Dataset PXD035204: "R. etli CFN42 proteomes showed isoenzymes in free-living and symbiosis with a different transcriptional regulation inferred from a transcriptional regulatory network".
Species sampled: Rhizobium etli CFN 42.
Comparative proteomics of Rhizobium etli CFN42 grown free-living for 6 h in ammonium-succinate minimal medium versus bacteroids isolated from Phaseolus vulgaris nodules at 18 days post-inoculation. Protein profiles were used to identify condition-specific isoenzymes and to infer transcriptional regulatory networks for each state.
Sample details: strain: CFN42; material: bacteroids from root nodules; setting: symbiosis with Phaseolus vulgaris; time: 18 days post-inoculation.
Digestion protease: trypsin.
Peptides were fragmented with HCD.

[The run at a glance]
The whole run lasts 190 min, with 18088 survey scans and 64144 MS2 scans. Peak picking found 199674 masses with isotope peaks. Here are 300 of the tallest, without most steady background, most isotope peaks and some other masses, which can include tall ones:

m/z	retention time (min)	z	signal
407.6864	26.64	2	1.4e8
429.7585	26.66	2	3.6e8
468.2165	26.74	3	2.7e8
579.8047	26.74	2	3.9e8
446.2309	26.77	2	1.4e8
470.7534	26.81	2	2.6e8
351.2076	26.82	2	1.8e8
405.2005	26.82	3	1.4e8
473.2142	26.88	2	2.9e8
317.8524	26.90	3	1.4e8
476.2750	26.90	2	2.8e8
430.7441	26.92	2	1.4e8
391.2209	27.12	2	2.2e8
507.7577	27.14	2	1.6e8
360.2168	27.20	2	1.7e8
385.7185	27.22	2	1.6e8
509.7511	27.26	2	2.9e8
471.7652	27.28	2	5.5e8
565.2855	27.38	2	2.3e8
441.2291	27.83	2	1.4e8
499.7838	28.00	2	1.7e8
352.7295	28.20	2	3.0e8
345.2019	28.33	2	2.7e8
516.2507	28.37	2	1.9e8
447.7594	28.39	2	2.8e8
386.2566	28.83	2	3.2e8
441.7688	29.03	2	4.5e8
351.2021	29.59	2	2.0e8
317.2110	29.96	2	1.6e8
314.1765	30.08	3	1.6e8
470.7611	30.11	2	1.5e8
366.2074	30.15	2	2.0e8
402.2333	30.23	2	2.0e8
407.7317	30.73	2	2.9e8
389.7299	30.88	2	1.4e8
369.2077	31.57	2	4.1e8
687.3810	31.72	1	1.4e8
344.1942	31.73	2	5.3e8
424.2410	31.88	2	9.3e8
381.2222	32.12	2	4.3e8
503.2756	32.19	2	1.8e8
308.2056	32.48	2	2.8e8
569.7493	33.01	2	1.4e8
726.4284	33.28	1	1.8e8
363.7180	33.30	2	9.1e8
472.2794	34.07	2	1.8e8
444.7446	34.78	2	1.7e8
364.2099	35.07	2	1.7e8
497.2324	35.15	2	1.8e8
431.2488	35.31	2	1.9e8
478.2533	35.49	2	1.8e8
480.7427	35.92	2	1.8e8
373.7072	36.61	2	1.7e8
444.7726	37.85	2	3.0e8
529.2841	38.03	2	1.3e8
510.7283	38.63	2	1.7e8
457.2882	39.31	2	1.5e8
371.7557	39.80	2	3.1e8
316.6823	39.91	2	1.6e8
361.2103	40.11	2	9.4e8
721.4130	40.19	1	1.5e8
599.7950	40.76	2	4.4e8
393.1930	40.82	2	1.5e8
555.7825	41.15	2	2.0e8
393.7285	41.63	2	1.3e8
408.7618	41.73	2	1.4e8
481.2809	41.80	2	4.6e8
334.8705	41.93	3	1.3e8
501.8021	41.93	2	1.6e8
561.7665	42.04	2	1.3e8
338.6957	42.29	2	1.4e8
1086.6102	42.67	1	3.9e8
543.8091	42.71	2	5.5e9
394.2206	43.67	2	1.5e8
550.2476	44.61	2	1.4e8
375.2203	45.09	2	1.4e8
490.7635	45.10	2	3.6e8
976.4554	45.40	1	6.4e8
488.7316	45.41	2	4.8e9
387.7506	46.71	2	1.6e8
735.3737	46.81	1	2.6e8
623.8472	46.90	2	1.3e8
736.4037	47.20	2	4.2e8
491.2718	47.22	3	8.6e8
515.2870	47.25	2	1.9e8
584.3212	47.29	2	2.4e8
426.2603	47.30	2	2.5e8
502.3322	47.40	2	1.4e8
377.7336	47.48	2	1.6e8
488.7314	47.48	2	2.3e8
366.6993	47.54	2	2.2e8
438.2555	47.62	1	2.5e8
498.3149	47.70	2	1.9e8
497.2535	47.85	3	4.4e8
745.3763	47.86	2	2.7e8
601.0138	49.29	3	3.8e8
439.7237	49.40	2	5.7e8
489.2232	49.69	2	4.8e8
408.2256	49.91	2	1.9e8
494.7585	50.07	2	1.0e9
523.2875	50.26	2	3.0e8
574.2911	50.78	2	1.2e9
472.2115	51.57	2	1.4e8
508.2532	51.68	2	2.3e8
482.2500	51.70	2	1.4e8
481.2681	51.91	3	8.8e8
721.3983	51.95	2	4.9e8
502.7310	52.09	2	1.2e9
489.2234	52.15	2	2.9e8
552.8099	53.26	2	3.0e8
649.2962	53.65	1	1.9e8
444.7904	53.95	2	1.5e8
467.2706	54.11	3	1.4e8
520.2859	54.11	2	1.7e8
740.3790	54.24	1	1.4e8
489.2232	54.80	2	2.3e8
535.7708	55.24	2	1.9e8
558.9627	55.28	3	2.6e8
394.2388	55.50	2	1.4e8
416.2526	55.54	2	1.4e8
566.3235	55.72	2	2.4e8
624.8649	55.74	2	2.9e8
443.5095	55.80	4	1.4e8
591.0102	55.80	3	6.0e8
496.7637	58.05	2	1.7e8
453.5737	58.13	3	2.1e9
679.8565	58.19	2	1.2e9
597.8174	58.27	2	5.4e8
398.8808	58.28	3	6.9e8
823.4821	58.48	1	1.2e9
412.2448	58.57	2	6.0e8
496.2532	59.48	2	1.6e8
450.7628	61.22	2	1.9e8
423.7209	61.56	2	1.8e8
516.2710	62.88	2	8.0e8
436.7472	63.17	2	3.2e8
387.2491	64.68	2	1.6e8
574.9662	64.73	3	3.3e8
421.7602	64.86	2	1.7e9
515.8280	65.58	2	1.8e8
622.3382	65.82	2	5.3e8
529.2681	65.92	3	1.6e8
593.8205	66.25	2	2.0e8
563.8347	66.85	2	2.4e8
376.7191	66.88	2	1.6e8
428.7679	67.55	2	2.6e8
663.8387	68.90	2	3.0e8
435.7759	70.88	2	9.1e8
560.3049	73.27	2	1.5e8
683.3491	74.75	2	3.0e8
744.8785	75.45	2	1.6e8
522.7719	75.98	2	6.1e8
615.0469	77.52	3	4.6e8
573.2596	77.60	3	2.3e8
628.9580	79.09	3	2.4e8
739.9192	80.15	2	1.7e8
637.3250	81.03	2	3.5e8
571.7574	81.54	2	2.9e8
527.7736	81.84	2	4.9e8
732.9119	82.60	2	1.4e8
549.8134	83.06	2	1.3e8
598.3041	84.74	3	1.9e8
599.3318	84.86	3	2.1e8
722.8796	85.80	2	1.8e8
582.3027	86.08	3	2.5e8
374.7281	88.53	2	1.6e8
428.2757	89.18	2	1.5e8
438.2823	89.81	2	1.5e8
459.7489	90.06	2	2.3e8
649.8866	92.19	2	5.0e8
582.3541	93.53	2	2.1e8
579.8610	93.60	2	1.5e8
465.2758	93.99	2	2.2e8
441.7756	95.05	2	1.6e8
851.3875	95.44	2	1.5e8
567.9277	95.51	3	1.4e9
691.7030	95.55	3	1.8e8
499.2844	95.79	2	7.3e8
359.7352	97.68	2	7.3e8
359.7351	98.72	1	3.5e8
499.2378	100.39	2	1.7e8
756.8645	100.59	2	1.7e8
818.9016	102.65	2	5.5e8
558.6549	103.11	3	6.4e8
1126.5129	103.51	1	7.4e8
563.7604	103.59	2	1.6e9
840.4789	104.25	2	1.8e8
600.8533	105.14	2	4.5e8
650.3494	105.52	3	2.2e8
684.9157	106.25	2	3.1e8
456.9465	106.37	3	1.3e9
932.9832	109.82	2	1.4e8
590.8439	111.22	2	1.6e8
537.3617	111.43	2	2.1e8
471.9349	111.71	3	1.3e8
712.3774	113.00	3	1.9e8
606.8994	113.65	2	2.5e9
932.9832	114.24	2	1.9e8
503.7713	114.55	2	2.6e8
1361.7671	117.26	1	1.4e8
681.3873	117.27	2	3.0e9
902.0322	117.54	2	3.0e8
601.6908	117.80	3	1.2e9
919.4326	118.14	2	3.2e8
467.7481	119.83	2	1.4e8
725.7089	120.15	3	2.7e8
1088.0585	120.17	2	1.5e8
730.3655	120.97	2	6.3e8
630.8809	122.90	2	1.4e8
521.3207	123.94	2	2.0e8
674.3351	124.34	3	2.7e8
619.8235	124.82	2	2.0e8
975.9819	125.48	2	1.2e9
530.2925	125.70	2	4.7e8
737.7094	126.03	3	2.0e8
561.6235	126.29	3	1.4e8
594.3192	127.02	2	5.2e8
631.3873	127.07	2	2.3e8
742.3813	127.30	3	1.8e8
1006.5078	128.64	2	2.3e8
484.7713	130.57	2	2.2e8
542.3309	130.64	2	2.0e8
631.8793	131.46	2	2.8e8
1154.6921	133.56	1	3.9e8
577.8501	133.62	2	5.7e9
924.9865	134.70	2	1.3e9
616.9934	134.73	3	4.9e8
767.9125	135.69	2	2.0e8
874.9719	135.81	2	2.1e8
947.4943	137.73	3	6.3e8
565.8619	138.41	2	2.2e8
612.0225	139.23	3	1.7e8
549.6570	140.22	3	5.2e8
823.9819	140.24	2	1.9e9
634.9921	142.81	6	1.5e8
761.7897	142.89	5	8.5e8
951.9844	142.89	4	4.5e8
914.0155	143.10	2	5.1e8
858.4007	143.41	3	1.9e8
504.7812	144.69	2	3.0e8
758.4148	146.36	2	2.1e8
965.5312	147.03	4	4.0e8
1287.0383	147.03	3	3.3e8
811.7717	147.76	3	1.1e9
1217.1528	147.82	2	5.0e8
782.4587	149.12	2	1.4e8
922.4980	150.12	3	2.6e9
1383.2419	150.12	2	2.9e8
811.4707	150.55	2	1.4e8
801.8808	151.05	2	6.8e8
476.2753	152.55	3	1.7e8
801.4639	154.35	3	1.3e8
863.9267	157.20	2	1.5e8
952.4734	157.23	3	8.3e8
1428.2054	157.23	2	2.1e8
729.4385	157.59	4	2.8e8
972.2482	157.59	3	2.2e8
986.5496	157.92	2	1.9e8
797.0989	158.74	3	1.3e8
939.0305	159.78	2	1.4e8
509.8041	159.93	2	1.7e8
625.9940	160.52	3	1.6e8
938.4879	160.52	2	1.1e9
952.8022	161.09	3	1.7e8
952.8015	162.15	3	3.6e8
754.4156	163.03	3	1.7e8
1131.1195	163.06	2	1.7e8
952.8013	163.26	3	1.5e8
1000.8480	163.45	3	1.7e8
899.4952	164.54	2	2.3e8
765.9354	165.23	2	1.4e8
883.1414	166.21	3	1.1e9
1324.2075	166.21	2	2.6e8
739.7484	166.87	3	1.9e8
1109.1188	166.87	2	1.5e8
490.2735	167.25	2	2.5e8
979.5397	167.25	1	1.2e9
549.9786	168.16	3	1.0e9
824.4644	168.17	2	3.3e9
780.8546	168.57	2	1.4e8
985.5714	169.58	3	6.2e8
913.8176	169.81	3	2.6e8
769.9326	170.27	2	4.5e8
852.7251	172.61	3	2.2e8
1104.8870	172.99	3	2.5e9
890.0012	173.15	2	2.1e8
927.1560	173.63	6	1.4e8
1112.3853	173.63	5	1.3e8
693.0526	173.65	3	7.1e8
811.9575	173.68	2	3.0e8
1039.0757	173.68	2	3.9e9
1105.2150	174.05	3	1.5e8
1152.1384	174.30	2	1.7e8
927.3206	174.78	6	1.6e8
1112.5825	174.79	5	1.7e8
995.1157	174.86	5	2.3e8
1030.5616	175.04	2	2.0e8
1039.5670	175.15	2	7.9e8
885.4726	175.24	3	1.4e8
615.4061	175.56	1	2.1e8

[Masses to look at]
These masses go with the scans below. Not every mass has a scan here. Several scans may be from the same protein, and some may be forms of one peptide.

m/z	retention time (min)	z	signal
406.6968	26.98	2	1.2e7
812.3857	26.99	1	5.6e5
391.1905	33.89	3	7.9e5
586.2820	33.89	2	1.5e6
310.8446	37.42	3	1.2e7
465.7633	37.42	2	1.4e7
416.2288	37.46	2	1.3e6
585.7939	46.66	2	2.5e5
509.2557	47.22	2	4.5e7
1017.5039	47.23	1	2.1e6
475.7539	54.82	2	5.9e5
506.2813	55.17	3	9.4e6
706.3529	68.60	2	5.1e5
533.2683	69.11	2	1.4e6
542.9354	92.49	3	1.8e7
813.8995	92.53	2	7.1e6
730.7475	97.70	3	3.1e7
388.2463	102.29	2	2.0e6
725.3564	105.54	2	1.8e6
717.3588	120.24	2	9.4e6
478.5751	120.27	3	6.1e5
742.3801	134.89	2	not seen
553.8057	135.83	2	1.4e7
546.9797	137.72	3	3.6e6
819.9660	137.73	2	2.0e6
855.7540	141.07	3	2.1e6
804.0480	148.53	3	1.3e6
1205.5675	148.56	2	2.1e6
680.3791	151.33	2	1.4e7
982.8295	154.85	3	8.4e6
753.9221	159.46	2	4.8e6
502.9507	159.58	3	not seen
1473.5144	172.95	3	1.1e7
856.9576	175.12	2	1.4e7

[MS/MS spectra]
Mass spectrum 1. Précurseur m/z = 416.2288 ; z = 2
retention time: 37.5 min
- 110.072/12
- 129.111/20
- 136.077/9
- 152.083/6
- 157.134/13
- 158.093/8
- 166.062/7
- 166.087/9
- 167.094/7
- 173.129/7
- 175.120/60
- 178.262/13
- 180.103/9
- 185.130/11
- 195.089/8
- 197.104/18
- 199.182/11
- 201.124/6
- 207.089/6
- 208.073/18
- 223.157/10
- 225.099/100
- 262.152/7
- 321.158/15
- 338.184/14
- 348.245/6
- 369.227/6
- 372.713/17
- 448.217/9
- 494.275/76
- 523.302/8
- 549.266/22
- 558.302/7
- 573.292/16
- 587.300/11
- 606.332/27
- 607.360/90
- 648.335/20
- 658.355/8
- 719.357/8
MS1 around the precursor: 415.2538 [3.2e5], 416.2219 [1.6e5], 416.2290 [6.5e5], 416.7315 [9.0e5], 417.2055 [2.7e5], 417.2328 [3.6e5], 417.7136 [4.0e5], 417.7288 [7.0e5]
Annotated peaks:
110.072  imm. H
136.077  imm. Y
158.093  y1-NH3
175.120  y1
197.104  a2
207.089  b2-H2O
225.099  b2
321.158  y2-NH3
338.184  b3
372.713  y6²⁺
494.275  b5
607.360  y5
First choice: SHIGVYR - very strong
Protein: Uracil phosphoribosyltransferase (upp, B3PXN0)

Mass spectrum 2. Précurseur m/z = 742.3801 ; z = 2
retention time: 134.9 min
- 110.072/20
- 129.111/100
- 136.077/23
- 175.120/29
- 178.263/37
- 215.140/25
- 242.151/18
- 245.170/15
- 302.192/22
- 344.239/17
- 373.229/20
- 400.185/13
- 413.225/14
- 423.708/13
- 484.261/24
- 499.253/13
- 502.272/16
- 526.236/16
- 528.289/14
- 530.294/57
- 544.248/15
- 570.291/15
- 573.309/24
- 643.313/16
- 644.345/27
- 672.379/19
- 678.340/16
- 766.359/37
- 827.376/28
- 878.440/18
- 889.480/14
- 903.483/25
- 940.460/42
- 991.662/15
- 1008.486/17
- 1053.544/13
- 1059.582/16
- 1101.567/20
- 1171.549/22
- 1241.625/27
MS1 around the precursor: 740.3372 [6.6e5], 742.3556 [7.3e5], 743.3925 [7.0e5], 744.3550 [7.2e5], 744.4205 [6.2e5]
Annotated peaks:
136.077  imm. Y
175.120  y1
215.140  a2
827.376  y6
940.460  y7
1053.544  y8
1241.625  y10
First choice: EISTLLC[Carbamidomethyl]YEVTR - strong
Protein: Uracil phosphoribosyltransferase (upp, B3PXN0)

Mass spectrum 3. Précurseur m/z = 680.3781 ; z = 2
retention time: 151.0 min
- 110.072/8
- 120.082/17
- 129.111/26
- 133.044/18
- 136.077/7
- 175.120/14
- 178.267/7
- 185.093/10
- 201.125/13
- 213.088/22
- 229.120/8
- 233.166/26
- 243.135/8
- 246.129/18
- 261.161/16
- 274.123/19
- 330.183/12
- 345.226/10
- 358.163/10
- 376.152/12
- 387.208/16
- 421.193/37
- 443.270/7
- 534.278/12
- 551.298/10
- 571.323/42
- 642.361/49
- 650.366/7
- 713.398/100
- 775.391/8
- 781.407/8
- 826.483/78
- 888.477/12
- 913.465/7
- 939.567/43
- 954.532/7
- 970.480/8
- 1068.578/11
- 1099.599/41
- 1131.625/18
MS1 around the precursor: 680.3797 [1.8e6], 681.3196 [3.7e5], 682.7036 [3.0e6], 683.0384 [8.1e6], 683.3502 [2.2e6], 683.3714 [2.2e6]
Annotated peaks:
120.082  imm. F
133.044  imm. C(cam)
175.120  y1
233.166  a2
246.129  int. LC[Carbamidomethyl]-CO
261.161  b2
274.123  int. LC[Carbamidomethyl]
345.226  y3
387.208  int. LC[Carbamidomethyl]L
421.193  b3
534.278  b4
571.323  y5
642.361  y6
713.398  y7
826.483  y8
939.567  y9
1099.599  y10
First choice: FLC[Carbamidomethyl]LLAAPEGIR - very strong
Protein: Uracil phosphoribosyltransferase (upp, B3PXN0)

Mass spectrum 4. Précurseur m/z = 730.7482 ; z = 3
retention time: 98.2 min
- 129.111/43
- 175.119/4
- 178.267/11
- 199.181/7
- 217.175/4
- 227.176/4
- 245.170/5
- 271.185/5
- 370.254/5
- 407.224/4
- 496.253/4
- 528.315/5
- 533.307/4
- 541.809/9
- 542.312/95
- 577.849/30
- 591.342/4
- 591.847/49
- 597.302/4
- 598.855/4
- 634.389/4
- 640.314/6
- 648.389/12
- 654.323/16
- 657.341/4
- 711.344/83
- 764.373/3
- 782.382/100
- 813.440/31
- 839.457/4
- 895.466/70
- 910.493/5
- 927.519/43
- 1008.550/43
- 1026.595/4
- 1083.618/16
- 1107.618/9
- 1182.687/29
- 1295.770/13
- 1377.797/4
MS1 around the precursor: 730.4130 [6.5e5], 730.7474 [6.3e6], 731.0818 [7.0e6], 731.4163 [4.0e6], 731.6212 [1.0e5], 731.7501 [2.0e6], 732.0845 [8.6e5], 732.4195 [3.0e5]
Annotated peaks: no assignments
First choice: unassigned

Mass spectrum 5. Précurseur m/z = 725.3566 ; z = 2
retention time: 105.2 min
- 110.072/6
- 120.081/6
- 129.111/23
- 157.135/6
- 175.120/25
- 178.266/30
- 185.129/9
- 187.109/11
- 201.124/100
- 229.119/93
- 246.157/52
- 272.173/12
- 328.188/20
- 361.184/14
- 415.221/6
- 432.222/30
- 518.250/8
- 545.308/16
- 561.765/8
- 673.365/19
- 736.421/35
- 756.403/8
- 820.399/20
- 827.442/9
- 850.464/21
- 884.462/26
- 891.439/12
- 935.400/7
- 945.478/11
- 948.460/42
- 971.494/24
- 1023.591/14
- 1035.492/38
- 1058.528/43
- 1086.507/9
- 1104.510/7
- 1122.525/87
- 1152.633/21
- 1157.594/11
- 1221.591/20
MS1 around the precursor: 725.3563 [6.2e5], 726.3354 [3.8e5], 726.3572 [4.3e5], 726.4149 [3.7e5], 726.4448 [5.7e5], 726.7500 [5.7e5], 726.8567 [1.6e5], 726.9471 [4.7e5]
Annotated peaks:
157.135  int. IA-CO
175.120  y1
185.129  int. IA
187.109  int. VS
201.124  a2
229.119  b2
246.157  y2
328.188  b3
361.184  y3
415.221  b4
432.222  y4
518.250  y10²⁺
545.308  y5
561.765  y11²⁺
673.365  y6
756.403  y7-CH4SO
820.399  y7
827.442  y8-CH4SO
884.462  y9-CH4SO
891.439  y8
948.460  y9
971.494  y10-CH4SO
1035.492  y10
1058.528  y11-CH4SO
1104.510  y11-H2O
1122.525  y11
1157.594  y12-CH4SO
1221.591  y12
First choice: DIVSSGAM[Oxidation]QIADAR - very strong
Protein: 3-mercaptopyruvate sulfurtransferase (sseA, Q2K9B8)

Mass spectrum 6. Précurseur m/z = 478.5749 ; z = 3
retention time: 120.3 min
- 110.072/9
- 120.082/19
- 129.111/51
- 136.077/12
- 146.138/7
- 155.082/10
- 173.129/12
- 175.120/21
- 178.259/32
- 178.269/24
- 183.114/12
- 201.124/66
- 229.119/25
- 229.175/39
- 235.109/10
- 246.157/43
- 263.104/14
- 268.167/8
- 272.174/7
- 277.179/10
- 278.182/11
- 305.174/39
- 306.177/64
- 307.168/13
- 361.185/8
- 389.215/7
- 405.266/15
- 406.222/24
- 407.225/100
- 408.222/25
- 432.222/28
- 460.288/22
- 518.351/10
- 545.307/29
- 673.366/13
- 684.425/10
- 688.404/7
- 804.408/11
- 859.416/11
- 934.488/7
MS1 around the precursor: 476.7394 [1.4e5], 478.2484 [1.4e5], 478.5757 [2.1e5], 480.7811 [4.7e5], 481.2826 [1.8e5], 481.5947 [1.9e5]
Against scan 5, the neutral mass is about 16.00 Da lighter. Shared peaks include scan 5's b2, y1, y2, y3, y4, y5 and y6. Shifted by that mass: that scan's y7 to 804.408.
Annotated peaks:
175.120  y1
201.124  a2
229.119  b2
246.157  y2
361.185  y3
432.222  y4
545.307  y5
673.366  y6
804.408  y7
First choice: DIVSSGAMQIADAR - very strong
Protein: 3-mercaptopyruvate sulfurtransferase (sseA, Q2K9B8)

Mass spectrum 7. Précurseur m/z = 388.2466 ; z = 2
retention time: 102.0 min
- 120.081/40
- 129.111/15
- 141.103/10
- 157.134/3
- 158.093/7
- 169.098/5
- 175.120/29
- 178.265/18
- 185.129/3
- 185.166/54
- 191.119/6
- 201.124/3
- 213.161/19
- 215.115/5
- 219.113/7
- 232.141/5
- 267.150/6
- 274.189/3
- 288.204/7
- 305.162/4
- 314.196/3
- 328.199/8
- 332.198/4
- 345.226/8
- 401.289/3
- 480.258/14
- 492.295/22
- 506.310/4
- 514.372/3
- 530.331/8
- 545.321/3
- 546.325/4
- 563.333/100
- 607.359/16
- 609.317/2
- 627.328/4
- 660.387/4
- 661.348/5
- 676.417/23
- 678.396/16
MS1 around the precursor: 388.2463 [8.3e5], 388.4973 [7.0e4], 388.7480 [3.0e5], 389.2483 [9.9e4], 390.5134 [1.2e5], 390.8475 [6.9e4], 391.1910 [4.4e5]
Annotated peaks:
120.081  imm. F
157.134  int. LA-CO
158.093  y1-NH3
175.120  y1
185.129  int. LA
185.166  a2
191.119  int. AF-CO
213.161  b2
215.115  y2-NH3
219.113  int. AF
232.141  y2
328.199  y3-NH3
332.198  int. LAF
345.226  y3
492.295  y4
563.333  y5
676.417  y6
First choice: VLAFLGR - very strong
Protein: Hypothetical conserved protein (RHE_CH02612, Q2K702)

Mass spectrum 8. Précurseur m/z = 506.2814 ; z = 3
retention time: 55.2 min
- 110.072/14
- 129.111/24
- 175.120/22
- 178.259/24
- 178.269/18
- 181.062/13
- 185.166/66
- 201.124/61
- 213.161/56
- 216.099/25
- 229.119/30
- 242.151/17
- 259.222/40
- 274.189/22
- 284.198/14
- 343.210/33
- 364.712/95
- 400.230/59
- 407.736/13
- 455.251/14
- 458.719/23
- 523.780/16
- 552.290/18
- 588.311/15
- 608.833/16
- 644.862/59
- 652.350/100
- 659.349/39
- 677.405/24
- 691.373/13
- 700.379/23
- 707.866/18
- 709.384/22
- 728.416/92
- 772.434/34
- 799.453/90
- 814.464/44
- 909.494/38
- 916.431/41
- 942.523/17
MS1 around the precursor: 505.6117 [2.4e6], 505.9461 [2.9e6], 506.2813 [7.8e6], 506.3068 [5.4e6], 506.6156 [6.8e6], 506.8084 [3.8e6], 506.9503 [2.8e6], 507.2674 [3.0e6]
Annotated peaks: no assignments
First choice: unidentified

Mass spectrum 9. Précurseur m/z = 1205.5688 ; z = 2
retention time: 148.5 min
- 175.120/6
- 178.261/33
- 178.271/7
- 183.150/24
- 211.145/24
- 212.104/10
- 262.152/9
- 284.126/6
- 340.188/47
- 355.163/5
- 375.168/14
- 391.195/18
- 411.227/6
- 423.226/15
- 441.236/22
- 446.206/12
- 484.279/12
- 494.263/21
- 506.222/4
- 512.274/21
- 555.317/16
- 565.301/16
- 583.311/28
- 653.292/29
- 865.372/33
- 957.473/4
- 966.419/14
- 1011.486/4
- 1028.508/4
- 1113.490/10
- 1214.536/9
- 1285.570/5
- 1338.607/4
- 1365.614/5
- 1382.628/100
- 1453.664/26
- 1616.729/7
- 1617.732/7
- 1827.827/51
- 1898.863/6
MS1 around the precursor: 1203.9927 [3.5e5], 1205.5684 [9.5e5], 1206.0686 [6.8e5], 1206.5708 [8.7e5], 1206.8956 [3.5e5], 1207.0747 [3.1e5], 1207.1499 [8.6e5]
Annotated peaks:
175.120  y1
183.150  a2
211.145  b2
212.104  int. PN
262.152  y2
340.188  b3
375.168  int. PNY
391.195  y3
423.226  b4-H2O
441.236  b4
446.206  int. APNY
484.279  a5
494.263  b5-H2O
506.222  y4
512.274  b5
555.317  a6
565.301  b6-H2O
583.311  b6
653.292  y5
865.372  y7
957.473  b9
966.419  y8
1011.486  b10-NH3
1028.508  b10
1113.490  y9
1214.536  y10
1285.570  y11
1365.614  y12-NH3
1382.628  y12
1453.664  y13
1616.729  y14
1617.732  y14 13C
1827.827  y16
1898.863  y17
First choice: PLETAAPNYAPATFTPDFDESR - very strong
Protein: 3-mercaptopyruvate sulfurtransferase (sseA, Q2K9B8)

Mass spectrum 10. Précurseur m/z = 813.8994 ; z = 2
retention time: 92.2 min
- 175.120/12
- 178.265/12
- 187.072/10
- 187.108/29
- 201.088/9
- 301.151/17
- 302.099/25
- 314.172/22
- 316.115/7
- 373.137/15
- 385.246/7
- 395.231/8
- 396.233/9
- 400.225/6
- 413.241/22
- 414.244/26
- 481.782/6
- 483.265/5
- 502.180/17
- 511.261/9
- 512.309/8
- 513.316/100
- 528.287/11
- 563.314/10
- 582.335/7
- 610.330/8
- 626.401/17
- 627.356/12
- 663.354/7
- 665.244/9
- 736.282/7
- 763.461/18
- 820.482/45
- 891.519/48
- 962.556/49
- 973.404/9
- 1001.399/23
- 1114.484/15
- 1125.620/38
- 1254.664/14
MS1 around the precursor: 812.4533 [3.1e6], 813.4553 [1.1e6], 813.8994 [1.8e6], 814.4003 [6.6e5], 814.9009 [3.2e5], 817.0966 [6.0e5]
Annotated peaks:
175.120  y1
187.072  b2
201.088  int. AE
302.099  b3
316.115  int. DAE
373.137  b4
481.782  y10²⁺
502.180  b5
513.316  y5
563.314  y11²⁺
626.401  y6
663.354  y13²⁺
665.244  b6
736.282  b7
763.461  y7
820.482  y8
891.519  y9
962.556  y10
973.404  a10
1001.399  b10
1114.484  b11
1125.620  y11
1254.664  y12
First choice: DADAEYAAGHIPGAIR - very strong
Protein: 3-mercaptopyruvate sulfurtransferase (sseA, Q2K9B8)

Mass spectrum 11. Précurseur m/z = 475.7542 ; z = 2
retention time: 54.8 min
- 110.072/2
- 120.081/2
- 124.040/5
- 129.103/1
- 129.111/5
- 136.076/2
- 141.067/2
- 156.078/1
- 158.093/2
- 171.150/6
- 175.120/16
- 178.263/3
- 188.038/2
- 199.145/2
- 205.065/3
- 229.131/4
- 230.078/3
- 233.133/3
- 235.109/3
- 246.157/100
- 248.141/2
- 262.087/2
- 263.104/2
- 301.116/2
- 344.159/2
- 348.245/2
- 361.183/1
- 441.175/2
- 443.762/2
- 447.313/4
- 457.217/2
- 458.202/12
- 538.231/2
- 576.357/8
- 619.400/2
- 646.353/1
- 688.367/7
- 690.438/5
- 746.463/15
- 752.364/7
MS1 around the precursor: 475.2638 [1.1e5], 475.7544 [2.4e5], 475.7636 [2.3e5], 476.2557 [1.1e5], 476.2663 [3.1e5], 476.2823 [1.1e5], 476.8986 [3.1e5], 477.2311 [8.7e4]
Annotated peaks:
158.093  y1-NH3
171.150  a2
175.120  y1
199.145  b2
538.231  y4
688.367  y6-CH4SO
752.364  y6
First choice: VVTLDTM[Oxidation]R - strong
Protein: 3-mercaptopyruvate sulfurtransferase (sseA, Q2K9B8)

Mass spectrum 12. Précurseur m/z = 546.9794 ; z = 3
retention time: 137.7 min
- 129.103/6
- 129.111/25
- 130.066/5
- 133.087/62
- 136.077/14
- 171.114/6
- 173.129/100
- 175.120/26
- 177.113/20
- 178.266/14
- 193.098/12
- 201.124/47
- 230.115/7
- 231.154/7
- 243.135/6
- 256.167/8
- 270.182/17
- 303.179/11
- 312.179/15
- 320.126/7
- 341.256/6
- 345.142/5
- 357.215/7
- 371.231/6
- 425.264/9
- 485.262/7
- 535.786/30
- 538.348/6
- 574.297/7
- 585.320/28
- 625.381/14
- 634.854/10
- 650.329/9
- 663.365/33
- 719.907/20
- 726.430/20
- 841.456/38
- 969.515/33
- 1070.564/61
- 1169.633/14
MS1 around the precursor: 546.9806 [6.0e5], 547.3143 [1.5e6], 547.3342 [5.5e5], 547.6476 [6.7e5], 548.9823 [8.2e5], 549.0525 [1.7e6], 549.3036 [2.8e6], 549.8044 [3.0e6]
Annotated peaks:
171.114  int. IG
173.129  a2
175.120  y1
201.124  b2
230.115  int. TQ
256.167  int. GVV
270.182  int. IGV
312.179  y2
345.142  int. TQD
357.215  int. GVVT
371.231  b4
425.264  y3
485.262  y8²⁺
535.786  y9²⁺
538.348  y4
585.320  y10²⁺
625.381  y5
634.854  y11²⁺
663.365  y12²⁺
719.907  y13²⁺
726.430  y6
841.456  y7
969.515  y8
1070.564  y9
1169.633  y10
First choice: SLIGVVTQDTSLLHR - very strong
Protein: Probable ABC transporter, ATP-binding protein (RHE_CH03042, Q2K5S7)

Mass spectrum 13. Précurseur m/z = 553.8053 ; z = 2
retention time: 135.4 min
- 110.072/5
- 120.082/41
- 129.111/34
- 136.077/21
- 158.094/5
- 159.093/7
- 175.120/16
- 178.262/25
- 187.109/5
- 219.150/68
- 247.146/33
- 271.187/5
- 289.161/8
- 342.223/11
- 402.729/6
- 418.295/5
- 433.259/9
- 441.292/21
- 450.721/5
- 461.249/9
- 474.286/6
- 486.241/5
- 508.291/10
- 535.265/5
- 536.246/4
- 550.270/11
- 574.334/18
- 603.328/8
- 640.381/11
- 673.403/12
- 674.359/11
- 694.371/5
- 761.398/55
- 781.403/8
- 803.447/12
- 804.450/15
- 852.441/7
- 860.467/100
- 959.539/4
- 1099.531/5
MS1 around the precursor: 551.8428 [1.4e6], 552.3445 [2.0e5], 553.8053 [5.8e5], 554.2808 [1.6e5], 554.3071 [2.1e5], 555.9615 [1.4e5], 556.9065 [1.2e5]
Annotated peaks:
120.082  imm. F
158.094  y1-NH3
159.093  imm. W
175.120  y1
187.109  int. VS
219.150  a2
247.146  b2
474.286  y3
603.328  y4
674.359  y5
761.398  y6
860.467  y7
959.539  y8
First choice: FVVSAEWLR - very strong
Protein: 3-mercaptopyruvate sulfurtransferase (sseA, Q2K9B8)

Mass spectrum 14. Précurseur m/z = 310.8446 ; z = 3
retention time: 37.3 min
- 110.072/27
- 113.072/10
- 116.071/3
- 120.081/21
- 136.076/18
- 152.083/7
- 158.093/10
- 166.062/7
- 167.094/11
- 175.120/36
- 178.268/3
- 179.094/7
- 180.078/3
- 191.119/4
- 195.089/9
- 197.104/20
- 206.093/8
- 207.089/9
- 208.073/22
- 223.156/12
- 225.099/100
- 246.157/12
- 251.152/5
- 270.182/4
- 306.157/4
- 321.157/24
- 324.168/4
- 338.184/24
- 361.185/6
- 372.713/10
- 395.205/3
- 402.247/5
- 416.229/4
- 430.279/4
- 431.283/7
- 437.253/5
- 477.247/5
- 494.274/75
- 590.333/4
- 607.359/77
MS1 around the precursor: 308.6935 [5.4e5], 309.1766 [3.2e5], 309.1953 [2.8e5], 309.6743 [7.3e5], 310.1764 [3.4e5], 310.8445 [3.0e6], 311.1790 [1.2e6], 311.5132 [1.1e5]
Compared with scan 1, the neutral mass is about 99.07 Da heavier. Recurring here: that scan's y1, y5 and y6²⁺. Shifted by that mass: that scan's b2 to 324.168 (b3 here), b3 to 437.253 (b4 here).
Annotated peaks:
110.072  imm. H
136.076  imm. Y
158.093  y1-NH3
175.120  y1
197.104  int. SH-CO
207.089  int. SH-H2O
223.156  int. HI-CO
225.099  int. SH
251.152  int. HI
270.182  int. IGV
306.157  b3-H2O
321.157  y2-NH3
324.168  b3
338.184  y2
372.713  y6²⁺
395.205  int. SHIG
416.229  y7²⁺
437.253  b4
477.247  y4-NH3
494.274  b5
590.333  y5-NH3
607.359  y5
First choice: VSHIGVYR - very strong
Protein: Uracil phosphoribosyltransferase (upp, B3PXN0)

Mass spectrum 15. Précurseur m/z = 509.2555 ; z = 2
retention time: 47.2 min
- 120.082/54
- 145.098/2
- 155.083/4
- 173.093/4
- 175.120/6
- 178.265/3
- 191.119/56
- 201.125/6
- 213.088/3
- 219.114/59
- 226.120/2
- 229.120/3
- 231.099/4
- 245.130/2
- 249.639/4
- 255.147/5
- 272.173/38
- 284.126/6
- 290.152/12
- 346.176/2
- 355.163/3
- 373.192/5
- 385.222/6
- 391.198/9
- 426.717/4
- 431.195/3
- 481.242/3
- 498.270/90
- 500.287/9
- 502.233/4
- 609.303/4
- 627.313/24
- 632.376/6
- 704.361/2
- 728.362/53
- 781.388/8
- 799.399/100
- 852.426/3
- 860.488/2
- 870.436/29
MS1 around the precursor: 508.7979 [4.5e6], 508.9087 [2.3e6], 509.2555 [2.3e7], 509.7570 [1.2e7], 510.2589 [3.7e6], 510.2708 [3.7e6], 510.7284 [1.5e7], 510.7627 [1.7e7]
Annotated peaks:
120.082  imm. F
145.098  int. AT-CO
155.083  int. AT-H2O
173.093  int. AT
175.120  y1
191.119  a2
213.088  int. TE-H2O
219.114  b2
231.099  int. TE
249.639  y4²⁺
255.147  y2-NH3
272.173  y2
290.152  b3
373.192  b4-H2O
391.198  b4
426.717  y8-H2O²⁺
481.242  y4-NH3
498.270  y4
502.233  b5-H2O
609.303  y5-H2O
627.313  y5
728.362  y6
781.388  y7-H2O
799.399  y7
852.426  y8-H2O
870.436  y8
First choice: FAATEPEPR - very strong
Protein: 3-mercaptopyruvate sulfurtransferase (sseA, Q2K9B8)

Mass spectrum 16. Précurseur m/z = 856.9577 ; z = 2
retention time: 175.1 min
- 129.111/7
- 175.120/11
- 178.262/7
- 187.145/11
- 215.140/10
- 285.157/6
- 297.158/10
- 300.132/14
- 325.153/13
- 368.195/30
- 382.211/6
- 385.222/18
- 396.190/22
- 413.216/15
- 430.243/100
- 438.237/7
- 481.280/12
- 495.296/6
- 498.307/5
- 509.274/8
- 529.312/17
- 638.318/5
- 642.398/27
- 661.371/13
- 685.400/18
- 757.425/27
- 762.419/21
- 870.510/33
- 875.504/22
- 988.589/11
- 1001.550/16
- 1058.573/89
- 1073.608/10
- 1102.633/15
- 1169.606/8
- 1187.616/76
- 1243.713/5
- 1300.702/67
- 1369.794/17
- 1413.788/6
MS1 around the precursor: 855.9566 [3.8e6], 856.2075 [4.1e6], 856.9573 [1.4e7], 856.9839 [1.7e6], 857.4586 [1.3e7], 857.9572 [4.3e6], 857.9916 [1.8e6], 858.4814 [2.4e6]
Annotated peaks:
175.120  y1
285.157  int. NGL
300.132  b4
385.222  a5
396.190  b5-NH3
413.216  b5
430.243  y4
509.274  b6-NH3
529.312  y5
638.318  b7-NH3
642.398  y6
757.425  y7
870.510  y8
1001.550  y9
1058.573  y10
1169.606  y11-H2O
1187.616  y11
1300.702  y12
1413.788  y13
First choice: AGNGLLEGMLDLVPSAR - very strong
Protein: Uracil phosphoribosyltransferase (upp, B3PXN0)

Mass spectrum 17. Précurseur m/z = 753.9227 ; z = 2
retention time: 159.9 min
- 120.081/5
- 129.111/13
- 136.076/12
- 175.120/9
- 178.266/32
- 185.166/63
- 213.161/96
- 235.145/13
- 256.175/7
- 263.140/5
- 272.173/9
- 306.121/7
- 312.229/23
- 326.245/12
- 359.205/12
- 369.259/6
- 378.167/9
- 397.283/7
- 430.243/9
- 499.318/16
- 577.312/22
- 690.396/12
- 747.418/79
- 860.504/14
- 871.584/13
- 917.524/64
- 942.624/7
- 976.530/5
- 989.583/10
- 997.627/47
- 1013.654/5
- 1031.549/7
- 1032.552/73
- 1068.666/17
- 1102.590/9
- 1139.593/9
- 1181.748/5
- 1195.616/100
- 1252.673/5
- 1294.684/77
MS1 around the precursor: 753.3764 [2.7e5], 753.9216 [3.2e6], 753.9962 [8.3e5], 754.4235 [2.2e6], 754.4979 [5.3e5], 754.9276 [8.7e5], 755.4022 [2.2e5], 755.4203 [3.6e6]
Annotated peaks:
120.081  imm. F
136.076  imm. Y
175.120  y1
185.166  a2
213.161  b2
235.145  int. VY-CO
263.140  int. VY
272.173  y2
312.229  b3
359.205  y3
378.167  int. VYD
430.243  y4
577.312  y5
690.396  y6
747.418  y7
860.504  y8
917.524  y9
1032.552  y10
1195.616  y11
1294.684  y12
First choice: IVVYDGIGLFASPR - very strong
Protein: 3-mercaptopyruvate sulfurtransferase (sseA, Q2K9B8)

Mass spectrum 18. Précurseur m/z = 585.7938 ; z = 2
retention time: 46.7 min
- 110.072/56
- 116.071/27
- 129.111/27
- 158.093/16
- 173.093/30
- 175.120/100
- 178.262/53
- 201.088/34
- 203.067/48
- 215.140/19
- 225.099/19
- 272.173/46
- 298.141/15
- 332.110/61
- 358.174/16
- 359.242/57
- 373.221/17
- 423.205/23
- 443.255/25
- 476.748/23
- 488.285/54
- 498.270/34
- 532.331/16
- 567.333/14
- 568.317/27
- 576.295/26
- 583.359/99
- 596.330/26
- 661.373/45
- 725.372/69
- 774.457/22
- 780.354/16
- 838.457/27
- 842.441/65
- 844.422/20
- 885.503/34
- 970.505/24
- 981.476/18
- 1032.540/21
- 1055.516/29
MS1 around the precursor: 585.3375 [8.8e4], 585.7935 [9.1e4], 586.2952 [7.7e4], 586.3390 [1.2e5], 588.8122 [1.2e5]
Annotated peaks:
158.093  y1-NH3
173.093  a2
175.120  y1
201.088  b2
272.173  y2
373.221  y3
476.748  y9-H2O²⁺
583.359  y5
780.354  b8-H2O
842.441  y8
970.505  y9
First choice: AEQGSDPLTPR - very strong
Protein: Probable two-component response regulator protein (mctR, Q2K1K0)

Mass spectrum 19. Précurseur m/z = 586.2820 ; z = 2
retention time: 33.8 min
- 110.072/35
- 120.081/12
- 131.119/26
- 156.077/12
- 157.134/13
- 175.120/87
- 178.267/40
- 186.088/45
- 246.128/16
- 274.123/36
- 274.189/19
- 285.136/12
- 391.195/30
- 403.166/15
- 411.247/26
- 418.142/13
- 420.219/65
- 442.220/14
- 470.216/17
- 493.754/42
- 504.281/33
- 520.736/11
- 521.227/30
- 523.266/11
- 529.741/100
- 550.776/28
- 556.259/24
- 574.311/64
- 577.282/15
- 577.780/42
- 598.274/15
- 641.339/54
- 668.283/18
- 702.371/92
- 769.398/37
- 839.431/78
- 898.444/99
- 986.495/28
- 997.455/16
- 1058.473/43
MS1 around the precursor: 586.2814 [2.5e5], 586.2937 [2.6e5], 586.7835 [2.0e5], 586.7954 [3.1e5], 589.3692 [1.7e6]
Annotated peaks:
110.072  imm. H
175.120  y1
246.128  a2
274.123  b2
391.195  y3
403.166  b3
418.142  int. C[Carbamidomethyl]EQ
504.281  y4
520.736  y8-H2O²⁺
521.227  y8-NH3²⁺
529.741  y8²⁺
577.282  p-H2O²⁺
641.339  y5
668.283  b5
769.398  y6
898.444  y7
1058.473  y8
First choice: IC[Carbamidomethyl]EQHLTDR - very strong
Protein: Probable transcriptional regulator protein, AraC family (RHE_CH02525, Q2K786)
Likely interfering peptide: ANFHQYHVR, charge 2, m/z 586.29; its peaks: b2 186.088, y2 274.189, y3 411.247, b4 470.216, y4 574.311, b5 598.274, y5 702.371, y6 839.431, y7 986.495

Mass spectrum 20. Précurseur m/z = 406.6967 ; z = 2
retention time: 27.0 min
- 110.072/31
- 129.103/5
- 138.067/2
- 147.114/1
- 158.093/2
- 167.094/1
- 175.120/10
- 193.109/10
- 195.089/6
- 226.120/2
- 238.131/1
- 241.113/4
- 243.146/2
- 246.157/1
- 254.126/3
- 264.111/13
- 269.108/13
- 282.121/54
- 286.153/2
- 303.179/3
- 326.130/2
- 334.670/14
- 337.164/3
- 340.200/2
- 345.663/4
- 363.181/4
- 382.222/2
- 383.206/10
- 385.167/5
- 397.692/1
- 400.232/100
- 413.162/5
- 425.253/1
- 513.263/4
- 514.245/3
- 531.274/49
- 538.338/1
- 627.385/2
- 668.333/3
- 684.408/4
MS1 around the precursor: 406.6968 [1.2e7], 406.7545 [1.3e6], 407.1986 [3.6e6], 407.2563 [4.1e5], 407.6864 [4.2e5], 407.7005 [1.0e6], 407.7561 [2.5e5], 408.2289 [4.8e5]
Annotated peaks:
110.072  imm. H
158.093  y1-NH3
167.094  int. GH-CO
175.120  y1
195.089  int. GH
226.120  int. PGA
241.113  int. HM-CO
246.157  y2
254.126  a3
264.111  b3-H2O
269.108  int. HM
282.121  b3
286.153  y3-NH3
303.179  y3
326.130  int. GHM
334.670  y6²⁺
363.181  y7²⁺
382.222  y4-H2O
383.206  y4-NH3
385.167  a4
397.692  p-H2O²⁺
400.232  y4
413.162  b4
514.245  y5-NH3
531.274  y5
668.333  y6
First choice: SGHMPGAR - very strong
Protein: 3-mercaptopyruvate sulfurtransferase (sseA, Q2K9B8)

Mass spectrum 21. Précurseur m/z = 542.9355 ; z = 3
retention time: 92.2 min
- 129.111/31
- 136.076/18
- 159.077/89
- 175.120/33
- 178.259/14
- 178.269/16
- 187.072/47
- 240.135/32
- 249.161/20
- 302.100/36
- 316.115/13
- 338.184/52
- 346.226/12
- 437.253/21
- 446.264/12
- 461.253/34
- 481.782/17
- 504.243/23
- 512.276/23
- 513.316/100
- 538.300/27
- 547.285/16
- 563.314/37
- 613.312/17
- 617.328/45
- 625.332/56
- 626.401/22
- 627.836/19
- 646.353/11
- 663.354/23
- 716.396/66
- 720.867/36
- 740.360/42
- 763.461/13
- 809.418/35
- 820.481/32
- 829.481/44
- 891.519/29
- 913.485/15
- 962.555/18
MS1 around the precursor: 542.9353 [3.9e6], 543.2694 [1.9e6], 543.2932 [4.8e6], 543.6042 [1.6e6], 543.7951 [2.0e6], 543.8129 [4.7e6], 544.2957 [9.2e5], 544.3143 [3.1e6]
Same neutral mass as scan 10, at another charge and at about the same time. Recurring here: scan 10's y6, y7, y8, y9, y10, y10²⁺, y11²⁺ and y13²⁺.
Annotated peaks:
136.076  imm. Y
159.077  a2
175.120  y1
187.072  b2
302.100  b3
316.115  int. DAE
446.264  y9²⁺
481.782  y10²⁺
513.316  y5
563.314  y11²⁺
626.401  y6
627.836  y12²⁺
663.354  y13²⁺
720.867  y14²⁺
763.461  y7
820.481  y8
891.519  y9
962.555  y10
First choice: DADAEYAAGHIPGAIR - very strong
Protein: 3-mercaptopyruvate sulfurtransferase (sseA, Q2K9B8)

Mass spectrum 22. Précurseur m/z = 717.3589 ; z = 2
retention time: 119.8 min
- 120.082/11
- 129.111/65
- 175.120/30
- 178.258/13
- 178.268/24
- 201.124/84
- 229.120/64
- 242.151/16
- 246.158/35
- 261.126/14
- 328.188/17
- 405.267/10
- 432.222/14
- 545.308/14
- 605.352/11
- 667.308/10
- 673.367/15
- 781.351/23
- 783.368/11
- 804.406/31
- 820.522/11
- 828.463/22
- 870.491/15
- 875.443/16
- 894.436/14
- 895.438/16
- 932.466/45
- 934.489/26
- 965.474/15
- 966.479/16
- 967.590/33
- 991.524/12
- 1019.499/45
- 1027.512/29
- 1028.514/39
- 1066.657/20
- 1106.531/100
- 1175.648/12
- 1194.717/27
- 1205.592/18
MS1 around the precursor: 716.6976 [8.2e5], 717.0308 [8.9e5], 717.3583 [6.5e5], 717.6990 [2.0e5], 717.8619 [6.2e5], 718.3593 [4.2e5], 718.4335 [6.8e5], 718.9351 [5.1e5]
The same neutral mass as scan 6, in a different charge state. Recurring here: scan 6's b2, y1, y2, y4, y5, y6 and y7.
Annotated peaks:
175.120  y1
201.124  a2
229.120  b2
242.151  int. QI
246.158  y2
328.188  b3
432.222  y4
545.308  y5
673.367  y6
804.406  y7
875.443  y8
932.466  y9
1019.499  y10
1106.531  y11
1205.592  y12
First choice: DIVSSGAMQIADAR - very strong
Protein: 3-mercaptopyruvate sulfurtransferase (sseA, Q2K9B8)

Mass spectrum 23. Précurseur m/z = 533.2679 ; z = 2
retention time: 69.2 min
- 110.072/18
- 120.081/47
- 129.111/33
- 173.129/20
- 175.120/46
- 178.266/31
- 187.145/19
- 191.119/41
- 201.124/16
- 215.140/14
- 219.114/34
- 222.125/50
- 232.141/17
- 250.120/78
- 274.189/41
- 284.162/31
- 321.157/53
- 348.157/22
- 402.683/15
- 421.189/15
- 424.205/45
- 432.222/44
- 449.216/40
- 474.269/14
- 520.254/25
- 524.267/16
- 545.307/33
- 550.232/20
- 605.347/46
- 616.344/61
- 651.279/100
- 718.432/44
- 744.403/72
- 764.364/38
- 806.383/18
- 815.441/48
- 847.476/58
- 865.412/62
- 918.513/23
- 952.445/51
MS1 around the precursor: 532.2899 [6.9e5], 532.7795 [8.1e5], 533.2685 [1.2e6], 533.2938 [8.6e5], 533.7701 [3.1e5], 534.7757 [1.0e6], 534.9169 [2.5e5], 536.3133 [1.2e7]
Annotated peaks:
173.129  a2
175.120  y1
201.124  b2
284.162  b3-H2O
421.189  y3
424.205  y7-H2O²⁺
524.267  p-H2O²⁺
550.232  y4
651.279  y5
764.364  y6
865.412  y7
952.445  y8
First choice: LSTLTEMDR - very strong
Protein: Probable ABC transporter, ATP-binding protein (RHE_CH03042, Q2K5S7)

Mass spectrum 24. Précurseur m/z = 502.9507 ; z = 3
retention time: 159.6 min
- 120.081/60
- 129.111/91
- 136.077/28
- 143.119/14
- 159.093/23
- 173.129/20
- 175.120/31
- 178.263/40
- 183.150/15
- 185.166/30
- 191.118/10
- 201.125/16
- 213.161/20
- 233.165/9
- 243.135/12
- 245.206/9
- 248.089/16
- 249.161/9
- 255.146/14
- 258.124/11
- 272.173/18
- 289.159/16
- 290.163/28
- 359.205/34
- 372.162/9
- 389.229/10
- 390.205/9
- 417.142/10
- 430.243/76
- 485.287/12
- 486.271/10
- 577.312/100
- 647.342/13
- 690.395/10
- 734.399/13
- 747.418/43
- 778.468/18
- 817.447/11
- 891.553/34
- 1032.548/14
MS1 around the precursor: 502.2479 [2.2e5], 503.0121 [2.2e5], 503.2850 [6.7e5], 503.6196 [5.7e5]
The same neutral mass as scan 17, at another charge and at about the same time. The peaks in common include scan 17's y1, y2, y3, y4, y5, y6, y7 and y10.
Annotated peaks:
120.081  imm. F
136.077  imm. Y
175.120  y1
185.166  a2
213.161  b2
255.146  y2-NH3
272.173  y2
289.159  y5²⁺
359.205  y3
430.243  y4
577.312  y5
647.342  b6
690.395  y6
747.418  y7
817.447  b8
1032.548  y10
First choice: IVVYDGIGLFASPR - very strong
Protein: 3-mercaptopyruvate sulfurtransferase (sseA, Q2K9B8)

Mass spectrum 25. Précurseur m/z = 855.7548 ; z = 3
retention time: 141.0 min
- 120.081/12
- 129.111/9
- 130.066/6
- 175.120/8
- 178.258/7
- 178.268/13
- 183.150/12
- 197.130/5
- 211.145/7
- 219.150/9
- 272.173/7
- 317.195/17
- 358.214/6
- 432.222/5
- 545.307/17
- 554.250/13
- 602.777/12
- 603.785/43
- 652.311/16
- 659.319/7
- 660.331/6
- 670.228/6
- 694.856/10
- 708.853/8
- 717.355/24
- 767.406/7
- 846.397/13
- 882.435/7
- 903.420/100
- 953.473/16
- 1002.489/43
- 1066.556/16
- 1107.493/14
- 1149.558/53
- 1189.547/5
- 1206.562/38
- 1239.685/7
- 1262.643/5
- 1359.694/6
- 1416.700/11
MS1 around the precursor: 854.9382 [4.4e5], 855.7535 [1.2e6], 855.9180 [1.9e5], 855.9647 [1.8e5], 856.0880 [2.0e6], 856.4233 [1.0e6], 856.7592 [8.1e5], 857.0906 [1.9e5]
Annotated peaks:
120.081  imm. F
175.120  y1
183.150  int. PI-CO
197.130  b2
211.145  int. PI
317.195  y3
358.214  int. PIF
432.222  y4
545.307  y5
603.785  b11²⁺
652.311  b12²⁺
660.331  y6
708.853  b13²⁺
717.355  y7
846.397  y8
903.420  y9
953.473  b18²⁺
1002.489  y10
1149.558  y11
1206.562  b11
1262.643  y12
1359.694  y13
1416.700  b13
First choice: VPVQIHGMDNDPIFVGEGDIDAAR - very strong
Protein: Hypothetical conserved protein (RHE_CH02612, Q2K702)

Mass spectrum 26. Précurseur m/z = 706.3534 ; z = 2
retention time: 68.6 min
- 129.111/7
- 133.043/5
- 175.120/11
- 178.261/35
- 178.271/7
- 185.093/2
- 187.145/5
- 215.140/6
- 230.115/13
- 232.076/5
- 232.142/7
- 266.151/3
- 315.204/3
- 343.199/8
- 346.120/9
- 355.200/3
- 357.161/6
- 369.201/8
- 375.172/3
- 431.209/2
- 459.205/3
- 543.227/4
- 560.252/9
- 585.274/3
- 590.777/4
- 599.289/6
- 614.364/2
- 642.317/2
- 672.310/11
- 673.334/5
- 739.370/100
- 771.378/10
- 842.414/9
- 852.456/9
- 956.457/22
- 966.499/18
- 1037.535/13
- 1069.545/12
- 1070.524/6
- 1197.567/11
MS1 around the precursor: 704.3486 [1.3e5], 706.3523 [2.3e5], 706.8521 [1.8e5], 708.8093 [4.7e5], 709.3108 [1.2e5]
Annotated peaks:
133.043  imm. C(cam)
175.120  y1
187.145  a2
215.140  b2
232.076  int. C[Carbamidomethyl]A
232.142  y2
346.120  int. C[Carbamidomethyl]AN
357.161  b3-H2O
369.201  y3
375.172  b3
459.205  int. C[Carbamidomethyl]ANI
543.227  b5-NH3
560.252  b5
599.289  y10²⁺
642.317  y5
673.334  b6
739.370  y6
852.456  y7
966.499  y8
1037.535  y9
1197.567  y10
First choice: LTC[Carbamidomethyl]ANIPC[Carbamidomethyl]IHGR - very strong
Protein: N-acetylglucosamine kinase (RHE_CH03685, Q2K3Z6)

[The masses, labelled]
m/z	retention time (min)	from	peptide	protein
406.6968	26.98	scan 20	SGHMPGAR	sseA
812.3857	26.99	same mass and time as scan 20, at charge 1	SGHMPGAR	sseA
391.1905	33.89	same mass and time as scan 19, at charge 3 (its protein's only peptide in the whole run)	IC[Carbamidomethyl]EQHLTDR	Probable transcriptional regulator protein, AraC family (Q2K786) (rests on one peptide)
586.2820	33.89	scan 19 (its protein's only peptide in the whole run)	IC[Carbamidomethyl]EQHLTDR	Probable transcriptional regulator protein, AraC family (Q2K786) (rests on one peptide)
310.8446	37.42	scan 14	VSHIGVYR	upp
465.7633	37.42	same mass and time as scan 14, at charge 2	VSHIGVYR	upp
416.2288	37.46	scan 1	SHIGVYR	upp
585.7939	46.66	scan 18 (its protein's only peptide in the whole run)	AEQGSDPLTPR	mctR (rests on one peptide)
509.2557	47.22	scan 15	FAATEPEPR	sseA
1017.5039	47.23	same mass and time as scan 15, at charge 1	FAATEPEPR	sseA
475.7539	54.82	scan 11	VVTLDTM[Oxidation]R	sseA
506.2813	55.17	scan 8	not assigned	-
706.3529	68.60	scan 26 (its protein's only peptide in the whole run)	LTC[Carbamidomethyl]ANIPC[Carbamidomethyl]IHGR	N-acetylglucosamine kinase (Q2K3Z6) (rests on one peptide)
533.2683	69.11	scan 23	LSTLTEMDR	Probable ABC transporter, ATP-binding protein (Q2K5S7)
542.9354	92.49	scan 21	DADAEYAAGHIPGAIR	sseA
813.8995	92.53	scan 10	DADAEYAAGHIPGAIR	sseA
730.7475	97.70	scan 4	not assigned	-
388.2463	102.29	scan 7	VLAFLGR	Hypothetical conserved protein (Q2K702)
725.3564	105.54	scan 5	DIVSSGAM[Oxidation]QIADAR	sseA
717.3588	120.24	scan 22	DIVSSGAMQIADAR	sseA
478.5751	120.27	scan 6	DIVSSGAMQIADAR	sseA
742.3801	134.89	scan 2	EISTLLC[Carbamidomethyl]YEVTR	upp
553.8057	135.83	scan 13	FVVSAEWLR	sseA
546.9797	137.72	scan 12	SLIGVVTQDTSLLHR	Probable ABC transporter, ATP-binding protein (Q2K5S7)
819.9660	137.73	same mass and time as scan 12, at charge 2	SLIGVVTQDTSLLHR	Probable ABC transporter, ATP-binding protein (Q2K5S7)
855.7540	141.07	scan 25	VPVQIHGMDNDPIFVGEGDIDAAR	Hypothetical conserved protein (Q2K702)
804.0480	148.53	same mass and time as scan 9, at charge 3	PLETAAPNYAPATFTPDFDESR	sseA
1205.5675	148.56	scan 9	PLETAAPNYAPATFTPDFDESR	sseA
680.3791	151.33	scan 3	FLC[Carbamidomethyl]LLAAPEGIR	upp
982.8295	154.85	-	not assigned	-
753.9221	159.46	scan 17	IVVYDGIGLFASPR	sseA
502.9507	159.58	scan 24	IVVYDGIGLFASPR	sseA
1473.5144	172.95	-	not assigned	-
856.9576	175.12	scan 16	AGNGLLEGMLDLVPSAR	upp

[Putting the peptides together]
- Scans 1, 2, 3, 14 and 16: 5 peptides of Uracil phosphoribosyltransferase (upp, B3PXN0). These scans cover residues 35-46, 80-104 and 157-168 of its 209 residues.
- Scans 5, 6, 9, 10, 11, 13, 15, 17, 20, 21, 22 and 24: 8 peptides of 3-mercaptopyruvate sulfurtransferase (sseA, Q2K9B8). These scans cover residues 8-16, 39-54, 92-105, 134-177, 182-190 and 195-202 of its 289 residues.
- Scans 7 and 25: 2 peptides of Hypothetical conserved protein (RHE_CH02612, Q2K702). These scans cover residues 122-145 and 186-192 of its 193 residues.
- Scans 12 and 23: 2 peptides of Probable ABC transporter, ATP-binding protein (RHE_CH03042, Q2K5S7). These scans cover residues 435-449 and 561-569 of its 618 residues.